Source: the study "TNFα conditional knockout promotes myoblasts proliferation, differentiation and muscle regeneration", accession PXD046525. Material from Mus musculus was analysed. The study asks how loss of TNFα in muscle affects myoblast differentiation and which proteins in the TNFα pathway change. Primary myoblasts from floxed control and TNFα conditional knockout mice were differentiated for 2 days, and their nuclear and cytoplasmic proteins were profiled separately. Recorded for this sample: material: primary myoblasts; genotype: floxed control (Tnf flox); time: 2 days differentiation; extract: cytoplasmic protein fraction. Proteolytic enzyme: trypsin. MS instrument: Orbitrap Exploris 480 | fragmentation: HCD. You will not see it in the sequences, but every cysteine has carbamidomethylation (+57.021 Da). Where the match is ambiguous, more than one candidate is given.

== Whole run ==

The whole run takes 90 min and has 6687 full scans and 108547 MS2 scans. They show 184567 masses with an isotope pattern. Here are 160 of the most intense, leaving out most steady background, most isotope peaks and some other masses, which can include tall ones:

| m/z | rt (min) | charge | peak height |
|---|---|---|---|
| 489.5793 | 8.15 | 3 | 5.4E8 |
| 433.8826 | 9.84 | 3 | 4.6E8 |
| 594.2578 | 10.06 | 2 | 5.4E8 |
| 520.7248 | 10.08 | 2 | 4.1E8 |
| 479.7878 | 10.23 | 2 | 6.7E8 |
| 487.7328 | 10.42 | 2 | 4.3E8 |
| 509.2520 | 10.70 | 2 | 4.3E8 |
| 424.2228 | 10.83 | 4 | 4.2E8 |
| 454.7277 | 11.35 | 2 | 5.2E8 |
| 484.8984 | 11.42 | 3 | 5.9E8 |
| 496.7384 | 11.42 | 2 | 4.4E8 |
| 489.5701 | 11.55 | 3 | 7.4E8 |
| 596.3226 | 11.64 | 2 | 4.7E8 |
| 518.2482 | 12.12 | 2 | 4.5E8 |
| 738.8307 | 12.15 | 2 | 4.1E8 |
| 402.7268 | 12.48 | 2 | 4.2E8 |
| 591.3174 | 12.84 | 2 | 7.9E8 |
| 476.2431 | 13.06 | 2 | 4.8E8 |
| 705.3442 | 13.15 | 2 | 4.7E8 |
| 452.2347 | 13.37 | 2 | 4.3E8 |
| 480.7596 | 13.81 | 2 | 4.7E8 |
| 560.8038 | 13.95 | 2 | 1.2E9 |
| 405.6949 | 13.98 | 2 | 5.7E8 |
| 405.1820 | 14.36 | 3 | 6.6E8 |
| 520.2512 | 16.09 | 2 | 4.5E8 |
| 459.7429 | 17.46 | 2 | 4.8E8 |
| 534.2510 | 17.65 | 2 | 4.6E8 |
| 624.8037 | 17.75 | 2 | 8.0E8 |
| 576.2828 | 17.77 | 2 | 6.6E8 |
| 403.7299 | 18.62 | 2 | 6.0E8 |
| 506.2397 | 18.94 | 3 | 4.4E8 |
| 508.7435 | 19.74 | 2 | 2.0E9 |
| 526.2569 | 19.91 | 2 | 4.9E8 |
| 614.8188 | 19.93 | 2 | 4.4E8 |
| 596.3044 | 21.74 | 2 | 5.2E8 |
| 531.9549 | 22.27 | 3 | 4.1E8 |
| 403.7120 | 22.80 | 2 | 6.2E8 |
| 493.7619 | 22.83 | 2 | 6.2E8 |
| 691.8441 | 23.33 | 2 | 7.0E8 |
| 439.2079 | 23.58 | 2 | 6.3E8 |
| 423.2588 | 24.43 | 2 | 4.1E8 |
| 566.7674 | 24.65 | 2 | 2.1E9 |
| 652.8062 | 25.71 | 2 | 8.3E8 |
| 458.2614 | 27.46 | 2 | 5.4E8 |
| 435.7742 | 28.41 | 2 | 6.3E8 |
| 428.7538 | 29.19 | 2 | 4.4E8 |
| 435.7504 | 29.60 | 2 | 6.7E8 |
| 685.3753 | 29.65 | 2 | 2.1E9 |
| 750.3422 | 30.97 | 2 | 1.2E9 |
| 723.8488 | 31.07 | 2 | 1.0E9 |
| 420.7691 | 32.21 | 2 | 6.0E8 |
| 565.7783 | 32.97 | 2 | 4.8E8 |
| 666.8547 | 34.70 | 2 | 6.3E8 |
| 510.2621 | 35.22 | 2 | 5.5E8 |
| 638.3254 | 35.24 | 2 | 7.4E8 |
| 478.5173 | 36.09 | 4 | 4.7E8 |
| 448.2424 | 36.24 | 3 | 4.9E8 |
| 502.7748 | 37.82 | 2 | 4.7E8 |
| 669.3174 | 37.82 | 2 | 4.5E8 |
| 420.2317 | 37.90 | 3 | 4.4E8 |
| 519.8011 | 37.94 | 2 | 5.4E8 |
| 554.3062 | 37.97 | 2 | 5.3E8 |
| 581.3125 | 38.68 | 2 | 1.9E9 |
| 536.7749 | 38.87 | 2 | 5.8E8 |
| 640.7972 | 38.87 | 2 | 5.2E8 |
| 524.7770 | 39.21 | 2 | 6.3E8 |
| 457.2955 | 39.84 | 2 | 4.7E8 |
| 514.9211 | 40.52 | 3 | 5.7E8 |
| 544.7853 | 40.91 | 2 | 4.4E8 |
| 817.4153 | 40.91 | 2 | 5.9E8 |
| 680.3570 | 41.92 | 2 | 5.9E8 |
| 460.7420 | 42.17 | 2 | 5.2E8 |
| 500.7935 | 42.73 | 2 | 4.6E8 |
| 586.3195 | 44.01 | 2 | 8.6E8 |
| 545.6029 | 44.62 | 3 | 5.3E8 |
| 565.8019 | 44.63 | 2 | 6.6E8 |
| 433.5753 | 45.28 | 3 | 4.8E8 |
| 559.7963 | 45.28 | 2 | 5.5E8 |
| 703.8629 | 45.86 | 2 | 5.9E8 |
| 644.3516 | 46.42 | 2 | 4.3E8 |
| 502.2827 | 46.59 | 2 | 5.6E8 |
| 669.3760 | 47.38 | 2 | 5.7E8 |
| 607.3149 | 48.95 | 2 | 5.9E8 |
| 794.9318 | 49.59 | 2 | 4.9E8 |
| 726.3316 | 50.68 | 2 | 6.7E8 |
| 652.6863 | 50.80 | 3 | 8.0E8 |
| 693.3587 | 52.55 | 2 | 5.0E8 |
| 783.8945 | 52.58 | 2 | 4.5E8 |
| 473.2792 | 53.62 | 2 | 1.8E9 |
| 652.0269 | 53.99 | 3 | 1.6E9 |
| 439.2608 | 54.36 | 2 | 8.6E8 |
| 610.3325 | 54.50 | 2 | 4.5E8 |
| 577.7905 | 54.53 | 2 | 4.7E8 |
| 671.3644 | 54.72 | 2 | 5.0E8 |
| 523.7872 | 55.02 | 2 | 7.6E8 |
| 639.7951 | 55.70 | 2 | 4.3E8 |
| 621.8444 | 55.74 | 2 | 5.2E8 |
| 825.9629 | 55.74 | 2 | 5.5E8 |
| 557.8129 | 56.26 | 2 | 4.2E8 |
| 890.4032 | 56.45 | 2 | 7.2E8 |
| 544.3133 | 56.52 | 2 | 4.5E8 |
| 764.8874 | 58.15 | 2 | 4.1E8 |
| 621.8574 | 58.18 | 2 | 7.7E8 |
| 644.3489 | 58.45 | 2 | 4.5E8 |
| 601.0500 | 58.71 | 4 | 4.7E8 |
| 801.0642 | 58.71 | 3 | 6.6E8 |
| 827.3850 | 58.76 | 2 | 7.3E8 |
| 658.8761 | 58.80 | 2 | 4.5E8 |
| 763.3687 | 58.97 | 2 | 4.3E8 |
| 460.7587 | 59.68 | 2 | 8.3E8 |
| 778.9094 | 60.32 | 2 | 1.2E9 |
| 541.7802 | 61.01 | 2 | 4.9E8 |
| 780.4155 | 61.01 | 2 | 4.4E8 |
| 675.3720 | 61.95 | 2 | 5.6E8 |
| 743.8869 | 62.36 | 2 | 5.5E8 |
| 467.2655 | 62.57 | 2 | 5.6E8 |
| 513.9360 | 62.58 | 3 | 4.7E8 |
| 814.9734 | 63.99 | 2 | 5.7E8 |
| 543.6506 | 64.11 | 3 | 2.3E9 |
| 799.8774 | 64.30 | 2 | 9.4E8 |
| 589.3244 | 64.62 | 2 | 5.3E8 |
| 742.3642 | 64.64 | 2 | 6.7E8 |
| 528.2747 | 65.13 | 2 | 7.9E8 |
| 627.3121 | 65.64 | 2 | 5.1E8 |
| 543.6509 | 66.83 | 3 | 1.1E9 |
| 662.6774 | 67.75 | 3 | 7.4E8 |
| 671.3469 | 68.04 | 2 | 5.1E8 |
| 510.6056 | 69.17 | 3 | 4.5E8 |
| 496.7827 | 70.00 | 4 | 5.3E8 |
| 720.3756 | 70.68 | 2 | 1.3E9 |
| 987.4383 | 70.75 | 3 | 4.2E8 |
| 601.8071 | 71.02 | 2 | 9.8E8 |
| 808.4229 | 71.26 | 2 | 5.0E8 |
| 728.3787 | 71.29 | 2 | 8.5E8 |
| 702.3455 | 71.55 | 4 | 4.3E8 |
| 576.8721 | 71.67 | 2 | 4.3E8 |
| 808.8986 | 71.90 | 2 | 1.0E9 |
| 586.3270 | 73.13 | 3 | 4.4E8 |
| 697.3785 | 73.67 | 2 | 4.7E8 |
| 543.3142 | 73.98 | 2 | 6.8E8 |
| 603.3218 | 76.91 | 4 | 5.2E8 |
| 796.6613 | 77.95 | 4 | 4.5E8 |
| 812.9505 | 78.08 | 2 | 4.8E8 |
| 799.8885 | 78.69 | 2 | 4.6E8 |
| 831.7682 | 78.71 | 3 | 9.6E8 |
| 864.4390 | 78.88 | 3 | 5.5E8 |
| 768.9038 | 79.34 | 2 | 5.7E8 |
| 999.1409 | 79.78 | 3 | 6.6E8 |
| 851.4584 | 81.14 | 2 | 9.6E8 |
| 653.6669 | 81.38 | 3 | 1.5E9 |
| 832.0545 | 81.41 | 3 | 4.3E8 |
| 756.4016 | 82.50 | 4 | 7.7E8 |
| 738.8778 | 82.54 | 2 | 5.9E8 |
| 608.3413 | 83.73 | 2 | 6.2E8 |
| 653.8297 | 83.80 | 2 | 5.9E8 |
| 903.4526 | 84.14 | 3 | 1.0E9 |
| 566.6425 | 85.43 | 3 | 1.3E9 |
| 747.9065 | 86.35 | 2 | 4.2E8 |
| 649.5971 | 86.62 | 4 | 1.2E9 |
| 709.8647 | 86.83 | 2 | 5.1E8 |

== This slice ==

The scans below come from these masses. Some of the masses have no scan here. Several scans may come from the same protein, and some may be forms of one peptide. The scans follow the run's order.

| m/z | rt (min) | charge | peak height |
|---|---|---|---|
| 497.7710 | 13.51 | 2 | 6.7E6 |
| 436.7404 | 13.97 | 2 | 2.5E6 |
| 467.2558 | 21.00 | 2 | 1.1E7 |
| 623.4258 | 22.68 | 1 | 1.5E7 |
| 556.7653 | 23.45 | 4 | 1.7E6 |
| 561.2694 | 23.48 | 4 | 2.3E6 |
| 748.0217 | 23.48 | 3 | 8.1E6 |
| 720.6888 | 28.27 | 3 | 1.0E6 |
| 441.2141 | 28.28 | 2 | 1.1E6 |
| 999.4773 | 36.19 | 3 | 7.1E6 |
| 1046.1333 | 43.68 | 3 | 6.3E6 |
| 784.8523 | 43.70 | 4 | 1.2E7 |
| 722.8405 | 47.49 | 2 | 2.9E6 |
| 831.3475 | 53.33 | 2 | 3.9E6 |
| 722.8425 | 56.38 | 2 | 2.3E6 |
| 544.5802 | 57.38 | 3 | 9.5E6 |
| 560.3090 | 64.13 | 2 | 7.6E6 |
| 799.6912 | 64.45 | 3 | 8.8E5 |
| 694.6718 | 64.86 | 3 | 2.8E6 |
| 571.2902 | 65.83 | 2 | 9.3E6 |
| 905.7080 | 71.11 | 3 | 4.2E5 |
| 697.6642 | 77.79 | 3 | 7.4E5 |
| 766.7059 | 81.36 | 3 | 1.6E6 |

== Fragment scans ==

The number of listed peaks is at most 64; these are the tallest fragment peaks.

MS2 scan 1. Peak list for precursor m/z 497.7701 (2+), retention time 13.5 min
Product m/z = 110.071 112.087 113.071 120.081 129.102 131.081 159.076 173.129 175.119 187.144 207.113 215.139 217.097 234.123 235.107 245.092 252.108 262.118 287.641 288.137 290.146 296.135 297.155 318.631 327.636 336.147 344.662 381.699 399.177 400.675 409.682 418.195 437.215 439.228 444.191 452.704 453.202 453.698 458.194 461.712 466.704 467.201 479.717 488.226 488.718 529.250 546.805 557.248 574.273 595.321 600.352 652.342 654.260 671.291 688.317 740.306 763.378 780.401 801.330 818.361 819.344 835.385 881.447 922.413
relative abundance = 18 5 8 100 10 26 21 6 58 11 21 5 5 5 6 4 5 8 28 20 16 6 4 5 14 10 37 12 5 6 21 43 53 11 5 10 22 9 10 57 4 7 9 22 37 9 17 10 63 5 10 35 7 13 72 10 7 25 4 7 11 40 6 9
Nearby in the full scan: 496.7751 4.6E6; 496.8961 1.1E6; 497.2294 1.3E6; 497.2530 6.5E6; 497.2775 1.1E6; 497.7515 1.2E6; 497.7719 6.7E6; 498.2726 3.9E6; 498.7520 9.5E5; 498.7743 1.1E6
Proposed peptides:
#1 LTQGGVTYR [almost certain]
Protein: Four and a half LIM domains protein 3 (Fhl3, Q9R059)
Fragment ions: 112.087 imm(R-NH3), 175.119 y1, 187.144 a2, 215.139 b2, 381.699 y7-H2O^2+, 439.228 y3, 595.321 y5, 652.342 y6, 763.378 y7-NH3, 780.401 y7, 881.447 y8

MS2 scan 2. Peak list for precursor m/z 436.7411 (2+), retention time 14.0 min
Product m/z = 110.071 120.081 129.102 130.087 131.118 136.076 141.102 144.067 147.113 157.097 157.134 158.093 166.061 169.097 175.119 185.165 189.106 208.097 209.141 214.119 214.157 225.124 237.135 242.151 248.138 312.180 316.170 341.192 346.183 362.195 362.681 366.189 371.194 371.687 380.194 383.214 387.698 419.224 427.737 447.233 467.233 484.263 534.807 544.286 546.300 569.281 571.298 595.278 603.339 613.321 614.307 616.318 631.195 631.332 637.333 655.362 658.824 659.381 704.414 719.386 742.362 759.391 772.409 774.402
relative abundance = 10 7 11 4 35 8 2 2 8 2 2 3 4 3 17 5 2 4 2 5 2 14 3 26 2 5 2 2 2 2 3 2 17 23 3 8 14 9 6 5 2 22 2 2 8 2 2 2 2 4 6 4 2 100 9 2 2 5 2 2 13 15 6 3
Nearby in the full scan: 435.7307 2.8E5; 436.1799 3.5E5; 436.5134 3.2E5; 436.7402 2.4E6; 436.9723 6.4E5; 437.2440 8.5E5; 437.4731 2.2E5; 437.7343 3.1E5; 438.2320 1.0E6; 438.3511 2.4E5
Proposed peptides:
#1 LQFTAHR [almost certain]
Protein: ADP-ribosylation factor GTPase-activating protein 1 (Arfgap1, Q9EPJ9)
Fragment ions: 110.071 imm(H), 120.081 imm(F), 158.093 y1-NH3, 175.119 y1, 214.157 a2, 225.124 b2-NH3, 242.151 b2, 312.180 y2, 316.170 y5^2+, 366.189 y3-NH3, 371.194 y6-H2O^2+, 371.687 y6-NH3^2+, 383.214 y3, 427.737 precursor-H2O^2+, 467.233 y4-NH3, 484.263 y4, 613.321 y5-H2O, 614.307 y5-NH3, 631.332 y5, 742.362 y6-NH3, 759.391 y6

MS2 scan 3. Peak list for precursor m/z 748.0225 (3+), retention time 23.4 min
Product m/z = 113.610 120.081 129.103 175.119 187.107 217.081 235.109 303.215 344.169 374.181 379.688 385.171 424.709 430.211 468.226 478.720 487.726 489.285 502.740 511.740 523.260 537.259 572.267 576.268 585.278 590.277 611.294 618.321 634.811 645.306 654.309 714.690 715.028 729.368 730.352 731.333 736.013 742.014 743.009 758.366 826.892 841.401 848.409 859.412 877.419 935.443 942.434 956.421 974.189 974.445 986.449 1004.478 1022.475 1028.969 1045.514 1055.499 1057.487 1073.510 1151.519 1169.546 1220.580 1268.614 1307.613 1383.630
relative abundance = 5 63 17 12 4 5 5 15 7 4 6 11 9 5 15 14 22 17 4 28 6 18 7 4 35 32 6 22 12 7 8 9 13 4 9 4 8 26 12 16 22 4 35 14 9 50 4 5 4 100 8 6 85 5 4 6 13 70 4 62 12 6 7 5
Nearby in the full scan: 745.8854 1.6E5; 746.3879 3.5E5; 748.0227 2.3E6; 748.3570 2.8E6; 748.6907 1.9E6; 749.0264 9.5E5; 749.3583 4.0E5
Proposed peptides:
#1 KGSSETPATDVFSSTEEGEKR [almost certain]
Protein: 26S proteasome non-ATPase regulatory subunit 12 (Psmd12, Q9D8W5)
Fragment ions: 120.081 imm(F), 175.119 y1, 217.081 internal-SE, 235.109 internal-FS, 303.215 y2, 344.169 b7^2+, 374.181 y6^2+, 379.688 b8^2+, 385.171 internal-PATD, 424.709 y7^2+, 430.211 b9^2+, 468.226 y8^2+, 478.720 b10-H2O^2+, 487.726 b10^2+, 502.740 y9-H2O^2+, 511.740 y9^2+, 537.259 b11^2+, 572.267 b6-H2O, 576.268 y10-H2O^2+, 585.278 y10^2+, 590.277 b6, 618.321 y5, 634.811 y11^2+, 645.306 b13-H2O^2+, 654.309 b13^2+, 742.014 precursor-H2O^3+, 758.366 b8, 826.892 y15^2+, 841.401 b9-H2O, 848.409 y7, 859.412 b9, 877.419 y16^2+, 935.443 y8, 974.445 b10, 1022.475 y9, 1028.969 y19^2+, 1045.514 a11, 1055.499 b11-H2O, 1057.487 y20^2+, 1073.510 b11, 1169.546 y10, 1220.580 b12, 1268.614 y11, 1307.613 b13, 1383.630 y12

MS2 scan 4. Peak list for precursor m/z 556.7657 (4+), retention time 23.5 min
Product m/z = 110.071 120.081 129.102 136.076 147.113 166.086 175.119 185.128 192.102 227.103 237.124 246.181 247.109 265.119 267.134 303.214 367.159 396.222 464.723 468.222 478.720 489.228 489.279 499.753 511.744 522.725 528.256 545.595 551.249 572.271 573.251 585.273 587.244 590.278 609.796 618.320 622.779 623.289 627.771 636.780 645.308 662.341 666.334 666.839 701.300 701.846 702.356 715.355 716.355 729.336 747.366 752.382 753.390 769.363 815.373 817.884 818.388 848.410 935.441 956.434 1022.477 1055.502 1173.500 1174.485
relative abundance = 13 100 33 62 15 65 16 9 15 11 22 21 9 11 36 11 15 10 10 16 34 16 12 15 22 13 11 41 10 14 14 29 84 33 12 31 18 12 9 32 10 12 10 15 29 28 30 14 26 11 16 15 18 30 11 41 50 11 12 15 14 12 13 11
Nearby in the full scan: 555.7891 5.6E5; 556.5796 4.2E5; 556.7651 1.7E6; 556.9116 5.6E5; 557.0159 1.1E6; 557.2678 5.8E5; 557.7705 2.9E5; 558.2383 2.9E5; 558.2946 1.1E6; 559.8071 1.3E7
Compared with scan 3, the neutral mass is about 18.01 Da lighter. The peaks in common include that scan's y2, y5, y7, y8, y8^2+, y9, y9^2+ and y10^2+. Shifted by that mass, divided by the ion's charge: that scan's b10 to 956.434, b10^2+ to 478.720, b11 to 1055.502, b11^2+ to 528.256, b13^2+ to 645.308.
Proposed peptides:
#1 KGSSETPAT(-h2o)DVFSSTEEGEKR [about even]
#2 KGSSETPATD(-h2o)VFSSTEEGEKR [less likely]
The doubt is over which residue is modified.
Protein: 26S proteasome non-ATPase regulatory subunit 12 (Psmd12, Q9D8W5)
Fragment ions (best match): 120.081 imm(F), 175.119 y1, 303.214 y2, 367.159 internal-PAT(-h2o)D, 468.222 y8^2+, 478.720 b10^2+, 489.228 b5, 489.279 y4, 511.744 y9^2+, 528.256 b11^2+, 545.595 y15^3+, 572.271 b6-H2O, 573.251 b6-NH3, 585.273 y10^2+, 590.278 b6, 618.320 y5, 645.308 b13^2+, 747.366 y6, 769.363 y14^2+, 817.884 y15^2+, 818.388 y15^2+ isotope, 848.410 y7, 935.441 y8, 956.434 b10, 1022.477 y9, 1055.502 b11

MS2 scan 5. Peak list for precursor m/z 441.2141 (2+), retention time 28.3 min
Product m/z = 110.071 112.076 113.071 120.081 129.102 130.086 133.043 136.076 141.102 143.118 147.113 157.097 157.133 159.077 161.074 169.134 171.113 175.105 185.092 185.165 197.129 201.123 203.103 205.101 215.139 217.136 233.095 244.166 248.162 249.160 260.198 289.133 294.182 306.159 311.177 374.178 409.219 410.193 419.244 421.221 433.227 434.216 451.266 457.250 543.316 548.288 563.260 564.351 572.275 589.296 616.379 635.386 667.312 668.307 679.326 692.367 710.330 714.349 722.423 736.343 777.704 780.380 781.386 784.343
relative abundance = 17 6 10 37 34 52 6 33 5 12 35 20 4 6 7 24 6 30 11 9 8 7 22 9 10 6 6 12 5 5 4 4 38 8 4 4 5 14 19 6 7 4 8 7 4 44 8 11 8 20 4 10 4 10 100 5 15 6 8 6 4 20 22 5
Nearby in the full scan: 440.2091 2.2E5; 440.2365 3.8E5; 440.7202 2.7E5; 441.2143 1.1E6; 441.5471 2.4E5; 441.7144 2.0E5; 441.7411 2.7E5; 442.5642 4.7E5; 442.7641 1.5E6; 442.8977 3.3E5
Proposed peptides:
#1 TTMELMR [almost certain]
Protein: 26S proteasome non-ATPase regulatory subunit 12 (Psmd12, Q9D8W5)
Fragment ions: 185.092 b2-H2O, 203.103 b2, 289.133 y2-NH3, 306.159 y2, 374.178 internal-MEL, 419.244 y3, 548.288 y4, 679.326 y5, 780.380 y6

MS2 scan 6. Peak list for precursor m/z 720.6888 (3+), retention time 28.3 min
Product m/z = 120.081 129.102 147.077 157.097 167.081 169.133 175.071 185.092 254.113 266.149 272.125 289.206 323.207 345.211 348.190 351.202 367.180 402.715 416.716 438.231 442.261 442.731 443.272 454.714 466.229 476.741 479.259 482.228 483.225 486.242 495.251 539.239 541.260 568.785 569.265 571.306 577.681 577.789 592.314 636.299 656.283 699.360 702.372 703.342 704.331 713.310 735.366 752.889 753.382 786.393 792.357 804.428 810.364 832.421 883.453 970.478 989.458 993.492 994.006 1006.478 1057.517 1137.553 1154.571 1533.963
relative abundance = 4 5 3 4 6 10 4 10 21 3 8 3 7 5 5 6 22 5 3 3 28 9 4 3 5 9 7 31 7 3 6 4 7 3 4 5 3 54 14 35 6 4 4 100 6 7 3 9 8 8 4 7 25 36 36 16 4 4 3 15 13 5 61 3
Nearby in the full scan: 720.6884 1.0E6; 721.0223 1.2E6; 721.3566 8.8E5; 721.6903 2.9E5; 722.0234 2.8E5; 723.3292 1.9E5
Proposed peptides:
#1 SSPPATDPGPVPSSPSQEPPTK [almost certain]
Protein: UBX domain-containing protein 1 (Ubxn1, Q922Y1)
Fragment ions: 129.102 y1-H2O, 147.077 a2, 157.097 internal-SP-CO, 167.081 internal-SP-H2O, 175.071 b2, 185.092 internal-SP, 254.113 b3-H2O, 266.149 internal-PPA, 272.125 b3, 345.211 y3, 351.202 internal-PGPV, 442.261 y4, 476.741 y9-H2O^2+, 541.260 b6, 568.785 y11-H2O^2+, 569.265 y11-NH3^2+, 571.306 y5, 577.789 y11^2+, 636.299 internal-PSQEPP, 656.283 b7, 699.360 y6, 752.889 y15^2+, 786.393 y7, 792.357 b9-H2O, 810.364 b9, 883.453 y8, 970.478 y9, 993.492 y20^2+, 1006.478 b11, 1057.517 y10, 1137.553 y11-NH3, 1154.571 y11

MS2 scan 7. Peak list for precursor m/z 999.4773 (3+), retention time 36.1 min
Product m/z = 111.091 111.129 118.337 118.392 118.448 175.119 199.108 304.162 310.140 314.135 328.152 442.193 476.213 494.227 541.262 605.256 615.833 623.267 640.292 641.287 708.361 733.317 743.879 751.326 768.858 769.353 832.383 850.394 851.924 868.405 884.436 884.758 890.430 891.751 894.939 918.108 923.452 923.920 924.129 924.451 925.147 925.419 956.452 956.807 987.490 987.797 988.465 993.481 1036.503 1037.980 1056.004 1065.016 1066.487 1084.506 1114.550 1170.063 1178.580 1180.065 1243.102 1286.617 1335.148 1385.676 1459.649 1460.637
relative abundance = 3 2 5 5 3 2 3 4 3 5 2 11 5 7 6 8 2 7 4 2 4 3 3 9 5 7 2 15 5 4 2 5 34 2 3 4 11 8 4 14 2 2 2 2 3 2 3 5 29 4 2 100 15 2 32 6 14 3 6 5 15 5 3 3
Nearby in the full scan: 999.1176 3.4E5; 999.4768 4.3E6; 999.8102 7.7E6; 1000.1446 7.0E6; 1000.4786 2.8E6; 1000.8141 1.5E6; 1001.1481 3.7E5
Proposed peptides:
#1 EPTPSEQVGPEGSGSAAGESRPILTEEER [almost certain]
Protein: UBX domain-containing protein 1 (Ubxn1, Q922Y1)
Fragment ions: 175.119 y1, 199.108 a2, 304.162 y2, 310.140 b3-H2O, 314.135 internal-PSE, 328.152 b3, 442.193 internal-PSEQ, 494.227 b5-H2O, 541.262 internal-PSEQV, 623.267 b6-H2O, 640.292 internal-PTPSEQ, 641.287 b6, 708.361 y12^2+, 743.879 y13^2+, 751.326 b7-H2O, 850.394 b8-H2O, 868.405 b8, 890.430 y26^3+, 894.939 y17^2+, 923.452 y18^2+, 925.419 b9, 993.481 precursor-H2O^3+, 1036.503 y20^2+, 1056.004 y21-H2O^2+, 1065.016 y21^2+, 1114.550 y22^2+, 1170.063 y23-NH3^2+, 1178.580 y23^2+, 1243.102 y24^2+, 1286.617 y25^2+, 1335.148 y26^2+, 1385.676 y27^2+

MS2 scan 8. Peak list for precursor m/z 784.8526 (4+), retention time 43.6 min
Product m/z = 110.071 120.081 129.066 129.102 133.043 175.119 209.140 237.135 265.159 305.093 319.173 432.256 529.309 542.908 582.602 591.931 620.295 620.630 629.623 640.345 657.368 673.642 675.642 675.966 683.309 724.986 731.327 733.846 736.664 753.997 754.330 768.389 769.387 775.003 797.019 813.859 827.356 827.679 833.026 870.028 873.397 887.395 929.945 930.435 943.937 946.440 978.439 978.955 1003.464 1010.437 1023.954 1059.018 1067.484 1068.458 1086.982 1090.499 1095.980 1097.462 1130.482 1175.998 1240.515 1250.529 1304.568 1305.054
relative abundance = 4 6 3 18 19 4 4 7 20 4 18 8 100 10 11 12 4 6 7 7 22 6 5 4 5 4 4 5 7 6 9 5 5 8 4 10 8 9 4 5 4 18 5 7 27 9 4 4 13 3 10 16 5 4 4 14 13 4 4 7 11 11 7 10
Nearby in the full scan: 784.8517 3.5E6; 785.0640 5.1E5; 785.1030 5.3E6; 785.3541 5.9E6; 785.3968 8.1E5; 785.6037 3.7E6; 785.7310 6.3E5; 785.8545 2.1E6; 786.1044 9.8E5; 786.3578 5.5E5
Proposed peptides:
#1 KLEYGGQTWHEHCFLCSGCEQPLGSR [almost certain]
Protein: Four and a half LIM domains protein 3 (Fhl3, Q9R059)
Fragment ions: 110.071 imm(H), 120.081 imm(F), 133.043 imm(C(cam)), 175.119 y1, 265.159 y5^2+, 305.093 internal-CSG, 319.173 y3, 432.256 y4, 529.309 y5, 542.908 b13^3+, 591.931 b14^3+, 629.623 b15^3+, 640.345 y6-NH3, 657.368 y6, 733.846 b12^2+, 753.997 y18^3+, 754.330 y18^3+ isotope, 769.387 y7-NH3, 813.859 b13^2+, 827.356 b20^3+, 870.028 b21^3+, 887.395 b14^2+, 943.937 b15^2+, 946.440 y8, 1003.464 y9, 1023.954 b16^2+, 1086.982 b18-H2O^2+, 1090.499 y10, 1095.980 b18^2+, 1130.482 y18^2+, 1175.998 b19^2+, 1240.515 b20^2+, 1250.529 y11

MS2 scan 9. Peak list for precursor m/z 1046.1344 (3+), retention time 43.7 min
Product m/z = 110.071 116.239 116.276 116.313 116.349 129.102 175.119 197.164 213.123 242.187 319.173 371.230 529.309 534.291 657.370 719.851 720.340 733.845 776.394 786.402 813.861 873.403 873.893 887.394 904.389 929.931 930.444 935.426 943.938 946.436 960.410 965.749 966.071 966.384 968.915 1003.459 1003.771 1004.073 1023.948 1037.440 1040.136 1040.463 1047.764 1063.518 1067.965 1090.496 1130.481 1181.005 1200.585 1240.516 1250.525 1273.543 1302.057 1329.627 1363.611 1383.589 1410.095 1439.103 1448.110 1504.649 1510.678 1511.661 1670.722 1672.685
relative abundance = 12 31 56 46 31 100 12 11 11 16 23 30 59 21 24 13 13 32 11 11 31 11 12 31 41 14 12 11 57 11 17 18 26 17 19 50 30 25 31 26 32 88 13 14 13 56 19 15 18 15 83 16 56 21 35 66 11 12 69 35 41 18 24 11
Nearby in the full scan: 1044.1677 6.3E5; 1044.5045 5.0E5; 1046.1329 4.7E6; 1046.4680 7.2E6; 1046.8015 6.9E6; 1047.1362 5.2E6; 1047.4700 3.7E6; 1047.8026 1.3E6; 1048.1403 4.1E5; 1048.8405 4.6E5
The same neutral mass as scan 8, at another charge and at about the same time. The peaks in common include scan 8's y3, y5, y6, y8, y9, y10, y11 and y18^2+.
Proposed peptides:
#1 KLEYGGQTWHEHCFLCSGCEQPLGSR [almost certain]
Protein: Four and a half LIM domains protein 3 (Fhl3, Q9R059)
Fragment ions: 110.071 imm(H), 175.119 y1, 242.187 b2, 319.173 y3, 371.230 b3, 529.309 y5, 534.291 b4, 657.370 y6, 733.845 b12^2+, 776.394 b7, 813.861 b13^2+, 887.394 b14^2+, 904.389 y15^2+, 935.426 b15-NH3^2+, 943.938 b15^2+, 946.436 y8, 968.915 y16^2+, 1003.459 y9, 1023.948 b16^2+, 1037.440 y17^2+, 1040.136 precursor-H2O^3+, 1040.463 precursor-NH3^3+, 1063.518 b9, 1090.496 y10, 1130.481 y18^2+, 1181.005 y19^2+, 1200.585 b10, 1240.516 b20^2+, 1250.525 y11, 1273.543 y21^2+, 1302.057 y22^2+, 1329.627 b11, 1363.611 y12, 1383.589 y23^2+, 1439.103 y24-H2O^2+, 1448.110 y24^2+, 1504.649 y25^2+, 1510.678 y13, 1670.722 y14

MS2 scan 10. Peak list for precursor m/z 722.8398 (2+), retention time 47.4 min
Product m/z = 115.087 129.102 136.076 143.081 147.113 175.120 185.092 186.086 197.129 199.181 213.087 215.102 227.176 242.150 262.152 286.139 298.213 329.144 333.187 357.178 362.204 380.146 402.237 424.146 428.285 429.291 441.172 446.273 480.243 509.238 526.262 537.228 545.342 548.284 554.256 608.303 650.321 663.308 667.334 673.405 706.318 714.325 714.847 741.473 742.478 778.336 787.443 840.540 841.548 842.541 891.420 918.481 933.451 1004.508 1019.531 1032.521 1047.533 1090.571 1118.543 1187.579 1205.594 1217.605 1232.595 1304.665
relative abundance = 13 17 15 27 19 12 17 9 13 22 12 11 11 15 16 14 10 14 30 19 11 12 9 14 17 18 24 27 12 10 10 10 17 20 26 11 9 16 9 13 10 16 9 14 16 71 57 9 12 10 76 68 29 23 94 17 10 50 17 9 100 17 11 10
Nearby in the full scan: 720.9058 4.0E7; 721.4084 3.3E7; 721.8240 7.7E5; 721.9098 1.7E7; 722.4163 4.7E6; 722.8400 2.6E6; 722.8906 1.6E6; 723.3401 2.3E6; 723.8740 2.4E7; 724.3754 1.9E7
Proposed peptides:
#1 DPNNLLN(deam)DWSQK [almost certain]
Protein: 26S proteasome non-ATPase regulatory subunit 12 (Psmd12, Q9D8W5)
Fragment ions: 129.102 y1-H2O, 147.113 y1, 185.092 a2, 213.087 b2, 362.204 y3, 424.146 b4-NH3, 441.172 b4, 526.262 a5, 537.228 b5-NH3, 548.284 y4, 554.256 b5, 650.321 b6-NH3, 663.308 y5, 667.334 b6, 714.325 precursor-NH3^2+, 778.336 y6, 891.420 y7, 1004.508 y8, 1118.543 y9, 1232.595 y10

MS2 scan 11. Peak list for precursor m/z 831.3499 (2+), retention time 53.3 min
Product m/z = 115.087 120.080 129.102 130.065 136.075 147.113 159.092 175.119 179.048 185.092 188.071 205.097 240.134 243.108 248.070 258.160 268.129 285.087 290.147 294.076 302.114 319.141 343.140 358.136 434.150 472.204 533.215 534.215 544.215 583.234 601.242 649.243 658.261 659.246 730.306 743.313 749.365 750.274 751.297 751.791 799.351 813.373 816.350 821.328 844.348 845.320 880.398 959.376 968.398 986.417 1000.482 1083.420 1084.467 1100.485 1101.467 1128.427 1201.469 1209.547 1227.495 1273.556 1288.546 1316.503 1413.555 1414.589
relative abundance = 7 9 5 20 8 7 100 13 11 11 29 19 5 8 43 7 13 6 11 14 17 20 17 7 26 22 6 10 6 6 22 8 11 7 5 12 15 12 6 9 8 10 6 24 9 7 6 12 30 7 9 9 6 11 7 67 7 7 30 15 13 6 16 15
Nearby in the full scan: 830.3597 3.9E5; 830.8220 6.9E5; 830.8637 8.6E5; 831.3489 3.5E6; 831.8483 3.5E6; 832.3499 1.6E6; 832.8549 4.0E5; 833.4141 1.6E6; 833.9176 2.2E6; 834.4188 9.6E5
Proposed peptides:
#1 AAPSTADEGWDNQNW [highly likely]
Protein: ADP-ribosylation factor GTPase-activating protein 1 (Arfgap1, Q9EPJ9)
Fragment ions: 115.087 a2, 159.092 imm(W), 205.097 y1, 240.134 b3, 302.114 y2-NH3, 319.141 y2, 358.136 internal-DNQ, 472.204 internal-PSTAD, 544.215 y4-NH3, 601.242 internal-PSTADE, 658.261 y5-H2O, 659.246 y5-NH3, 743.313 b8, 844.348 y6-H2O, 845.320 y6-NH3, 968.398 b10-H2O, 986.417 b10, 1083.420 b11-H2O, 1101.467 b11

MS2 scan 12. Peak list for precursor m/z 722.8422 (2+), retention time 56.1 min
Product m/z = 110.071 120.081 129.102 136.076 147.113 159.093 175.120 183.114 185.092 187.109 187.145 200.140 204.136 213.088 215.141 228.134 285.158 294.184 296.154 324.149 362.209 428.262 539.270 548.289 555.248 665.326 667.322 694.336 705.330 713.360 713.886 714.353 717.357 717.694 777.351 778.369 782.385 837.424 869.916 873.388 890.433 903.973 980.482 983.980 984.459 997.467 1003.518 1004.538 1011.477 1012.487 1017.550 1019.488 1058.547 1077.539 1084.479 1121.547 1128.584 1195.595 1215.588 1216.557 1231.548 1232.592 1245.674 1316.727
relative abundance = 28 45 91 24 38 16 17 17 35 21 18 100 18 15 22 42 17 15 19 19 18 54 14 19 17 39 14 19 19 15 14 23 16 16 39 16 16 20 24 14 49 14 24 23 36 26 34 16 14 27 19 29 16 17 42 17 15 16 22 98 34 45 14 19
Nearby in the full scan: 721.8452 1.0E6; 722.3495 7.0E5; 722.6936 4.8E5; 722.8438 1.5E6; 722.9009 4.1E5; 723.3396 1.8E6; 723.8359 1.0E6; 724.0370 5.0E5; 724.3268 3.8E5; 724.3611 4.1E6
Same precursor as scan 10, but 9 min later. A modification may sit on another residue here, which would move the fragments between the two sites. The peaks in common include that scan's b2, y1, y3, y4 and y10.
Proposed peptides:
#1 DPN(deam)NLLNDWSQK [more likely than not]
#2 DPNN(deam)LLNDWSQK [less likely]
The doubt is over which residue is modified.
Protein: 26S proteasome non-ATPase regulatory subunit 12 (Psmd12, Q9D8W5)
Fragment ions (best match): 129.102 y1-H2O, 147.113 y1, 159.093 imm(W), 185.092 a2, 213.088 b2, 362.209 y3, 548.289 y4, 555.248 b5, 665.326 y11^2+, 777.351 y6, 890.433 y7, 1003.518 y8, 1215.588 y10-NH3, 1232.592 y10

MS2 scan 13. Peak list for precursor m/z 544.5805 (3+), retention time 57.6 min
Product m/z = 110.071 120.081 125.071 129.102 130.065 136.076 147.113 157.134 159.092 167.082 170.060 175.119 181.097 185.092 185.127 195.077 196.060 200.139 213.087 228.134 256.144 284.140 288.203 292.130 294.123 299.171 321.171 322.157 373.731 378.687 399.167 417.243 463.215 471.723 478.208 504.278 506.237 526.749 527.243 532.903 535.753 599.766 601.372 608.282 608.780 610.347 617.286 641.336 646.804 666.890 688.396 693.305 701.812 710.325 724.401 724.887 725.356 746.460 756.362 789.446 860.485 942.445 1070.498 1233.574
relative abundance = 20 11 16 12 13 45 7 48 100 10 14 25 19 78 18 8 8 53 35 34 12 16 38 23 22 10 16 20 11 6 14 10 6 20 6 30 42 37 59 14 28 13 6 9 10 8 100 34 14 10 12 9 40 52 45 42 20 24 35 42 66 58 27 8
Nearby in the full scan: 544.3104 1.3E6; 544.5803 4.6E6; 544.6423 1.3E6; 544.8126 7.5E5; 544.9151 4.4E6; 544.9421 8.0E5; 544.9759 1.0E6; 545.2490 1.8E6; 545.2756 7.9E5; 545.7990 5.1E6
Proposed peptides:
#1 DPWYQWDHSELR [almost certain]
Protein: NADH dehydrogenase [ubiquinone] 1 beta subcomplex subunit 8, mitochondrial (Ndufb8, Q9D6J5)
Fragment ions: 110.071 imm(H), 136.076 imm(Y), 159.092 imm(W), 175.119 y1, 185.092 a2, 195.077 b2-H2O, 213.087 b2, 256.144 internal-PW-CO, 284.140 internal-PW, 288.203 y2, 292.130 internal-YQ, 321.171 y5^2+, 378.687 y6^2+, 399.167 b3, 417.243 y3, 463.215 y7-NH3^2+, 471.723 y7^2+, 478.208 internal-WYQ, 504.278 y4, 506.237 y11^3+, 526.749 y8-H2O^2+, 527.243 y8-NH3^2+, 535.753 y8^2+, 608.282 y9-H2O^2+, 608.780 y9-NH3^2+, 617.286 y9^2+, 641.336 y5, 701.812 y10-NH3^2+, 710.325 y10^2+, 756.362 y6, 942.445 y7, 1070.498 y8, 1233.574 y9
Probably co-isolated: NLATSLAELR, charge 2, m/z 544.31; its peaks: 228.134 b2, 299.171 b3, 688.396 y6, 789.446 y7, 860.485 y8

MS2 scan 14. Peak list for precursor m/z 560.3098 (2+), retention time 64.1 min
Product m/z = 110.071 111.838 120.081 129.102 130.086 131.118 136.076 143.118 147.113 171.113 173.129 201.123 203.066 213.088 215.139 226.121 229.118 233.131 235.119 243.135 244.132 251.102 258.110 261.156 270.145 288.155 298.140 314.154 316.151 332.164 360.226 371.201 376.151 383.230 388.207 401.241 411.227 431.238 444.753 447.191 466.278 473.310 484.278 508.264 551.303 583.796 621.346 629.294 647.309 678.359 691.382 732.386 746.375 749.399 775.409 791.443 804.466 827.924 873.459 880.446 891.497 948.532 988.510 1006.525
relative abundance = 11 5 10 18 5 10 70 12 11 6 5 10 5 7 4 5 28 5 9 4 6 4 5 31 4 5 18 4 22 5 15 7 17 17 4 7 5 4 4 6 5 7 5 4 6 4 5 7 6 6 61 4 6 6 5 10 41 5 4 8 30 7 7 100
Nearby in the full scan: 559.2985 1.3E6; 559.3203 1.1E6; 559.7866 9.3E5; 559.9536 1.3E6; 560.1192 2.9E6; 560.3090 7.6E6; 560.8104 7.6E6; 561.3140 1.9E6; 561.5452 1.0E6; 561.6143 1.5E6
Proposed peptides:
#1 LN(deam)SLMSLVNK [almost certain]
Protein: 26S proteasome non-ATPase regulatory subunit 12 (Psmd12, Q9D8W5)
Fragment ions: 129.102 y1-H2O, 130.086 y1-NH3, 147.113 y1, 201.123 a2, 203.066 internal-N(deam)S, 229.118 b2, 244.132 y2-NH3, 261.156 y2, 288.155 a3, 298.140 b3-H2O, 314.154 internal-SLM-H2O, 316.151 b3, 332.164 internal-SLM, 360.226 y3, 411.227 b4-H2O, 447.191 internal-N(deam)SLM, 473.310 y4, 551.303 precursor-H2O^2+, 629.294 b6-H2O, 647.309 b6, 691.382 y6, 804.466 y7, 891.497 y8, 988.510 y9-H2O, 1006.525 y9

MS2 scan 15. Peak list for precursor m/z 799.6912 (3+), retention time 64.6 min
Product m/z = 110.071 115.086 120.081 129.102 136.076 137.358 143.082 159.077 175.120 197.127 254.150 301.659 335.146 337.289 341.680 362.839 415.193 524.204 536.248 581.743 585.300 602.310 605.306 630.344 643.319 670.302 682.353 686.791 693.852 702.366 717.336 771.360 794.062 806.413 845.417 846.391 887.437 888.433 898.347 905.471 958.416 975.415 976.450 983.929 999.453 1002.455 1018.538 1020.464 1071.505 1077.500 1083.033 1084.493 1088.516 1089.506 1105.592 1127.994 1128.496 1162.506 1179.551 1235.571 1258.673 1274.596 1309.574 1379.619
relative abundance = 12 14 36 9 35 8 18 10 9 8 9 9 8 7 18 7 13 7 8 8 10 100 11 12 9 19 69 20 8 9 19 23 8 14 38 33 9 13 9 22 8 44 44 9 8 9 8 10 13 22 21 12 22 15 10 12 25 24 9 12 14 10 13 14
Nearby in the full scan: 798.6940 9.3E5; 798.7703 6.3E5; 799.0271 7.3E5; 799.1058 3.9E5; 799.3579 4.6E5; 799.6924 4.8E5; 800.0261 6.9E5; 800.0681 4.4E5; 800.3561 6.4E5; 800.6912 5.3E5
Proposed peptides:
#1 AASGAERPDFCFLEEDPGLCR [almost certain]
Protein: Tissue factor pathway inhibitor (Tfpi, O54819)
Fragment ions: 115.086 a2, 120.081 imm(F), 143.082 b2, 175.120 y1, 301.659 y5^2+, 335.146 y2, 536.248 y9-NH3^2+, 581.743 b11^2+, 602.310 y5, 643.319 b7, 717.336 y6, 846.391 y7, 975.415 y8, 1002.455 b10, 1020.464 y16^2+, 1084.493 y18^2+, 1088.516 y9, 1127.994 y19^2+, 1128.496 y19^2+ isotope, 1162.506 b11, 1235.571 y10, 1309.574 b12

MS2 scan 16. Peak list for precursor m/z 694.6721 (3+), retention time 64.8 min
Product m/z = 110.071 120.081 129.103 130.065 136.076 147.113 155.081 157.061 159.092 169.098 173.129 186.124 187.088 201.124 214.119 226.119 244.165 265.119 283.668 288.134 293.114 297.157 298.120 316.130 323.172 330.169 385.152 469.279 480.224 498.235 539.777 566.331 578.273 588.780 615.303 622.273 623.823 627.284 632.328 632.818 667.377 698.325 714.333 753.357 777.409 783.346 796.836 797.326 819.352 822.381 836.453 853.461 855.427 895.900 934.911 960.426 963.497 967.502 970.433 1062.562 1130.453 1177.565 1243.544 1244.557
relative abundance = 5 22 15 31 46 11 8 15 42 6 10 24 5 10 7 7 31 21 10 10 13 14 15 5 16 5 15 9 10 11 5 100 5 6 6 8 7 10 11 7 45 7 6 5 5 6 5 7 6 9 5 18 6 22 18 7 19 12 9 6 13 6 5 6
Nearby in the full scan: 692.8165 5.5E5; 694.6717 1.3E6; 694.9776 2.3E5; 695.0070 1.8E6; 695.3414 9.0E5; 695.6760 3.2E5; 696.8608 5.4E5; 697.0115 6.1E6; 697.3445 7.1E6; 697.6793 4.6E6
Proposed peptides:
#1 EWSLESSPAQNWTPPQPK [almost certain]
Protein: ADP-ribosylation factor GTPase-activating protein 1 (Arfgap1, Q9EPJ9)
Fragment ions: 129.103 y1-H2O, 147.113 y1, 159.092 imm(W), 169.098 internal-PA, 173.129 internal-SL-CO, 201.124 internal-SL, 226.119 internal-PQ, 244.165 y2, 283.668 y5^2+, 288.134 a2, 297.157 internal-PAQ, 298.120 b2-H2O, 316.130 b2, 323.172 internal-PPQ, 385.152 b3-H2O, 469.279 y4, 498.235 b4-H2O, 566.331 y5, 627.284 b5-H2O, 632.328 y11^2+, 667.377 y6, 698.325 internal-PAQNWT, 819.352 b7, 853.461 y7, 967.502 y8

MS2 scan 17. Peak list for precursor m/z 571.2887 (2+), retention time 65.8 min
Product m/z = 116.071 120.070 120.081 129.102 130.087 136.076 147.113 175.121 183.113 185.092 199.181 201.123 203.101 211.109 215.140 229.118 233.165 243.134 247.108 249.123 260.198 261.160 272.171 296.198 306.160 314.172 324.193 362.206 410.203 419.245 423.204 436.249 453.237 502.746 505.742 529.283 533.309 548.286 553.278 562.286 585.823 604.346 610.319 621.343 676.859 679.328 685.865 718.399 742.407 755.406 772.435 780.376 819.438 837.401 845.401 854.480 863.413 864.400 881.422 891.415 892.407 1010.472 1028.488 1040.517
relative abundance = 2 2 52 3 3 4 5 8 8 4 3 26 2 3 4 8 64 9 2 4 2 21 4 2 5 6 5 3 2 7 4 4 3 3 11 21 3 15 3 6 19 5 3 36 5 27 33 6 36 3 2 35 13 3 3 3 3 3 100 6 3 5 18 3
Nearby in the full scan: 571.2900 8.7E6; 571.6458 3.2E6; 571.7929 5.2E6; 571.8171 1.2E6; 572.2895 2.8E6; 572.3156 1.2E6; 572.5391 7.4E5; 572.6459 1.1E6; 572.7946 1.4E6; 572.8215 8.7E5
Compared with scan 5, this peptide measures about 260.15 Da heavier. Shared peaks include scan 5's y2, y3, y4, y5 and y6.
Proposed peptides:
#1 LFTTMELMR [highly likely]
Protein: 26S proteasome non-ATPase regulatory subunit 12 (Psmd12, Q9D8W5)
Fragment ions: 120.081 imm(F), 175.121 y1, 185.092 internal-TT-H2O, 203.101 internal-TT, 215.140 internal-EL-CO, 233.165 a2, 243.134 internal-EL, 249.123 internal-FT, 261.160 b2, 306.160 y2, 362.206 b3, 419.245 y3, 505.742 y8-H2O^2+, 548.286 y4, 562.286 precursor-H2O^2+, 679.328 y5, 780.376 y6, 863.413 y7-H2O, 864.400 y7-NH3, 881.422 y7, 1010.472 y8-H2O, 1028.488 y8

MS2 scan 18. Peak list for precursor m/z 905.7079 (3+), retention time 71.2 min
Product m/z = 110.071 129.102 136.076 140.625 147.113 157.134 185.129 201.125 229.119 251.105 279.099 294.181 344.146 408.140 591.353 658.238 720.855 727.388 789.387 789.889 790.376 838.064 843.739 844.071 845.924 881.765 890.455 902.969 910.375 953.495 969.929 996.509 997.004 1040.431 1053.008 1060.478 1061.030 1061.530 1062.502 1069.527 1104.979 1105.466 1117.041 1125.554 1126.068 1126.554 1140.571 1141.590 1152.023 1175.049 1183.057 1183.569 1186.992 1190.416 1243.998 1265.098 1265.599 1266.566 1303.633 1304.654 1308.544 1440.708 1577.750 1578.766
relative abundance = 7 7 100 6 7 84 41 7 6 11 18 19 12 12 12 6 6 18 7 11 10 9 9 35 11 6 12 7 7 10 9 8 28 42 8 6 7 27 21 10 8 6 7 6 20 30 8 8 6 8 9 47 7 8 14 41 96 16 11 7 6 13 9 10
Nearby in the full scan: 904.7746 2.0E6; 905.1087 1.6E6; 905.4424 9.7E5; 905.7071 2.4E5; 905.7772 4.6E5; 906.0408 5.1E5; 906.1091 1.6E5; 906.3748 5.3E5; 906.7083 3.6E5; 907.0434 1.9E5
Proposed peptides:
#1 VEDYEPYPDDGMGYGDYPMLPNR plus a sodium ion in place of a proton (+21.982 Da), site not determined [about even]
Protein: NADH dehydrogenase [ubiquinone] 1 beta subcomplex subunit 8, mitochondrial (Ndufb8, Q9D6J5), if the peptide is right
Fragment ions: 136.076 imm(Y), 201.125 a2, 229.119 b2, 344.146 b3, 408.140 internal-EDY, 727.388 y6, 890.455 y7, 910.375 y16^2+, 1040.431 y18^2+, 1062.502 y9, 1243.998 y21^2+

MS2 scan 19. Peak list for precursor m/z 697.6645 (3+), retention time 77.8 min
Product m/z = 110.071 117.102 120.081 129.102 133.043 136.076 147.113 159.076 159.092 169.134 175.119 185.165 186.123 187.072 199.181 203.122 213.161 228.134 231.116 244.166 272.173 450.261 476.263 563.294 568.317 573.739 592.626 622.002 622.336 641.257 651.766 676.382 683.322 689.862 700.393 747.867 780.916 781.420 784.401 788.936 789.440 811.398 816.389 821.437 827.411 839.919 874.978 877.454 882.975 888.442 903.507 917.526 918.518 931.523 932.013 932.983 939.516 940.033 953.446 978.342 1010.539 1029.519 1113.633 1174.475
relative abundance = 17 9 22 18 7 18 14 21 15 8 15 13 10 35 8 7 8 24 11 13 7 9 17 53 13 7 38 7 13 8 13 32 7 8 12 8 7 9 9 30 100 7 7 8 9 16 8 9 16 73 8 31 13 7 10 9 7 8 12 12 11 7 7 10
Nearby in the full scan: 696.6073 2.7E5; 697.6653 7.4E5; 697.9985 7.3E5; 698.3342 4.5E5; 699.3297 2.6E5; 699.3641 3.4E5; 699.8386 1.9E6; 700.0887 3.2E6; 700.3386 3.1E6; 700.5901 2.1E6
Proposed peptides:
#1 GEEPGQDQDPVQLLSGFPR plus a sodium ion in place of a proton (+21.982 Da), site not determined [highly likely]
Protein: UBX domain-containing protein 1 (Ubxn1, Q922Y1)
Fragment ions: 120.081 imm(F), 159.076 a2, 175.119 y1, 187.072 b2, 272.173 y2, 450.261 y8-H2O^2+, 476.263 y4, 563.294 y5, 592.626 y16^3+, 676.382 y6, 689.862 y12^2+, 811.398 y14^2+, 839.919 y15^2+, 888.442 y16^2+, 917.526 y8, 978.342 b9, 1113.633 y10, 1174.475 b11

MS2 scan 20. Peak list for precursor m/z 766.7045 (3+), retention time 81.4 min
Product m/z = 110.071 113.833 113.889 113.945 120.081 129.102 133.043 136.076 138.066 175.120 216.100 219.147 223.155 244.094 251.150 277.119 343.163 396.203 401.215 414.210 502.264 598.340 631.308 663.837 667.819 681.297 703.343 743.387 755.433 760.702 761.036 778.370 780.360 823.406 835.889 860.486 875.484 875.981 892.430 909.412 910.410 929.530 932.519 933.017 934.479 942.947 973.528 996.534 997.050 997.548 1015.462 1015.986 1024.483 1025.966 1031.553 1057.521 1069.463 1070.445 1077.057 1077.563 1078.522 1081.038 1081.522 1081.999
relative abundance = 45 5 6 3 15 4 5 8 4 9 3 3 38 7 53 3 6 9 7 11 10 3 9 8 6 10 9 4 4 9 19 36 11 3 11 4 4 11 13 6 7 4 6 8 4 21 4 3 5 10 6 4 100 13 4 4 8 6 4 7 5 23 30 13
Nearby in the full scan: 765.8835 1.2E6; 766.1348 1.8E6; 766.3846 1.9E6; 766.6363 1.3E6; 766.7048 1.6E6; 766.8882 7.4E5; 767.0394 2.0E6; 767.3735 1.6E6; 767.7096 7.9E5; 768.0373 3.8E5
Proposed peptides: no peptide assigned
Part of the spectrum fits: NEVAILQNLHHPGIVNLECMFETPER, charge 4, m/z 765.88; its peaks: 175.120 y1, 244.094 b2, 343.163 b3, 401.215 y3, 502.264 y4, 631.308 y5, 778.370 y6, 909.412 y7

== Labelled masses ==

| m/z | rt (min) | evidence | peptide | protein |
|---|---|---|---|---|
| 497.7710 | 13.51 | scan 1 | LTQGGVTYR | Fhl3 |
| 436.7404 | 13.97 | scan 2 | LQFTAHR | Arfgap1 |
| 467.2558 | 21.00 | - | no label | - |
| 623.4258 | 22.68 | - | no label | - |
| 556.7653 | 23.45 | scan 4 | KGSSETPAT(-h2o)DVFSSTEEGEKR (site uncertain) | Psmd12 |
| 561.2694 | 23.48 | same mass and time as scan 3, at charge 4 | KGSSETPATDVFSSTEEGEKR | Psmd12 |
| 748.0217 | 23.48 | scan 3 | KGSSETPATDVFSSTEEGEKR | Psmd12 |
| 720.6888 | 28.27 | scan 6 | SSPPATDPGPVPSSPSQEPPTK | Ubxn1 |
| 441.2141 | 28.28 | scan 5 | TTMELMR | Psmd12 |
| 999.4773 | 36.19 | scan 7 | EPTPSEQVGPEGSGSAAGESRPILTEEER | Ubxn1 |
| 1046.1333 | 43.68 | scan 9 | KLEYGGQTWHEHCFLCSGCEQPLGSR | Fhl3 |
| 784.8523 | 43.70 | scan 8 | KLEYGGQTWHEHCFLCSGCEQPLGSR | Fhl3 |
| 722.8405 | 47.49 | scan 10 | DPNNLLN(deam)DWSQK | Psmd12 |
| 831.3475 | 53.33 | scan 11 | AAPSTADEGWDNQNW | Arfgap1 |
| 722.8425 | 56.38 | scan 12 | DPN(deam)NLLNDWSQK (site uncertain) | Psmd12 |
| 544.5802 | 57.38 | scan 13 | DPWYQWDHSELR | Ndufb8 |
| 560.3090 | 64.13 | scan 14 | LN(deam)SLMSLVNK | Psmd12 |
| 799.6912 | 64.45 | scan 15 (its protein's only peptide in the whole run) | AASGAERPDFCFLEEDPGLCR | Tfpi (rests on one peptide) |
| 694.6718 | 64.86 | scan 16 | EWSLESSPAQNWTPPQPK | Arfgap1 |
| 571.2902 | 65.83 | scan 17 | LFTTMELMR | Psmd12 |
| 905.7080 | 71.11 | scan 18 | VEDYEPYPDDGMGYGDYPMLPNR, carrying a sodium ion in place of a proton (+21.982 Da) at an undetermined site (only a guess) | Ndufb8, if the peptide is right |
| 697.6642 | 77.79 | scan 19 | GEEPGQDQDPVQLLSGFPR with a sodium ion in place of a proton (+21.982 Da); the site is not settled | Ubxn1 |
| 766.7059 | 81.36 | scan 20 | no label | - |

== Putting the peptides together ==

- Scans 1, 8 and 9: 2 peptides of Four and a half LIM domains protein 3 (Fhl3, Q9R059). These scans cover residues 114-139 and 169-177 of its 289 residues.
- Scans 2, 11 and 16: 3 peptides of ADP-ribosylation factor GTPase-activating protein 1 (Arfgap1, Q9EPJ9). These scans cover residues 123-140, 142-148 and 400-414 of its 414 residues.
- Scans 3, 4, 5, 10, 12, 14 and 17: 5 peptides of 26S proteasome non-ATPase regulatory subunit 12 (Psmd12, Q9D8W5). These scans cover residues 308-316, 330-350 and 420-441 of its 456 residues.
- Scans 6, 7 and 19: 3 peptides of UBX domain-containing protein 1 (Ubxn1, Q922Y1). These scans cover residues 63-91, 187-208 and 248-266 of its 297 residues.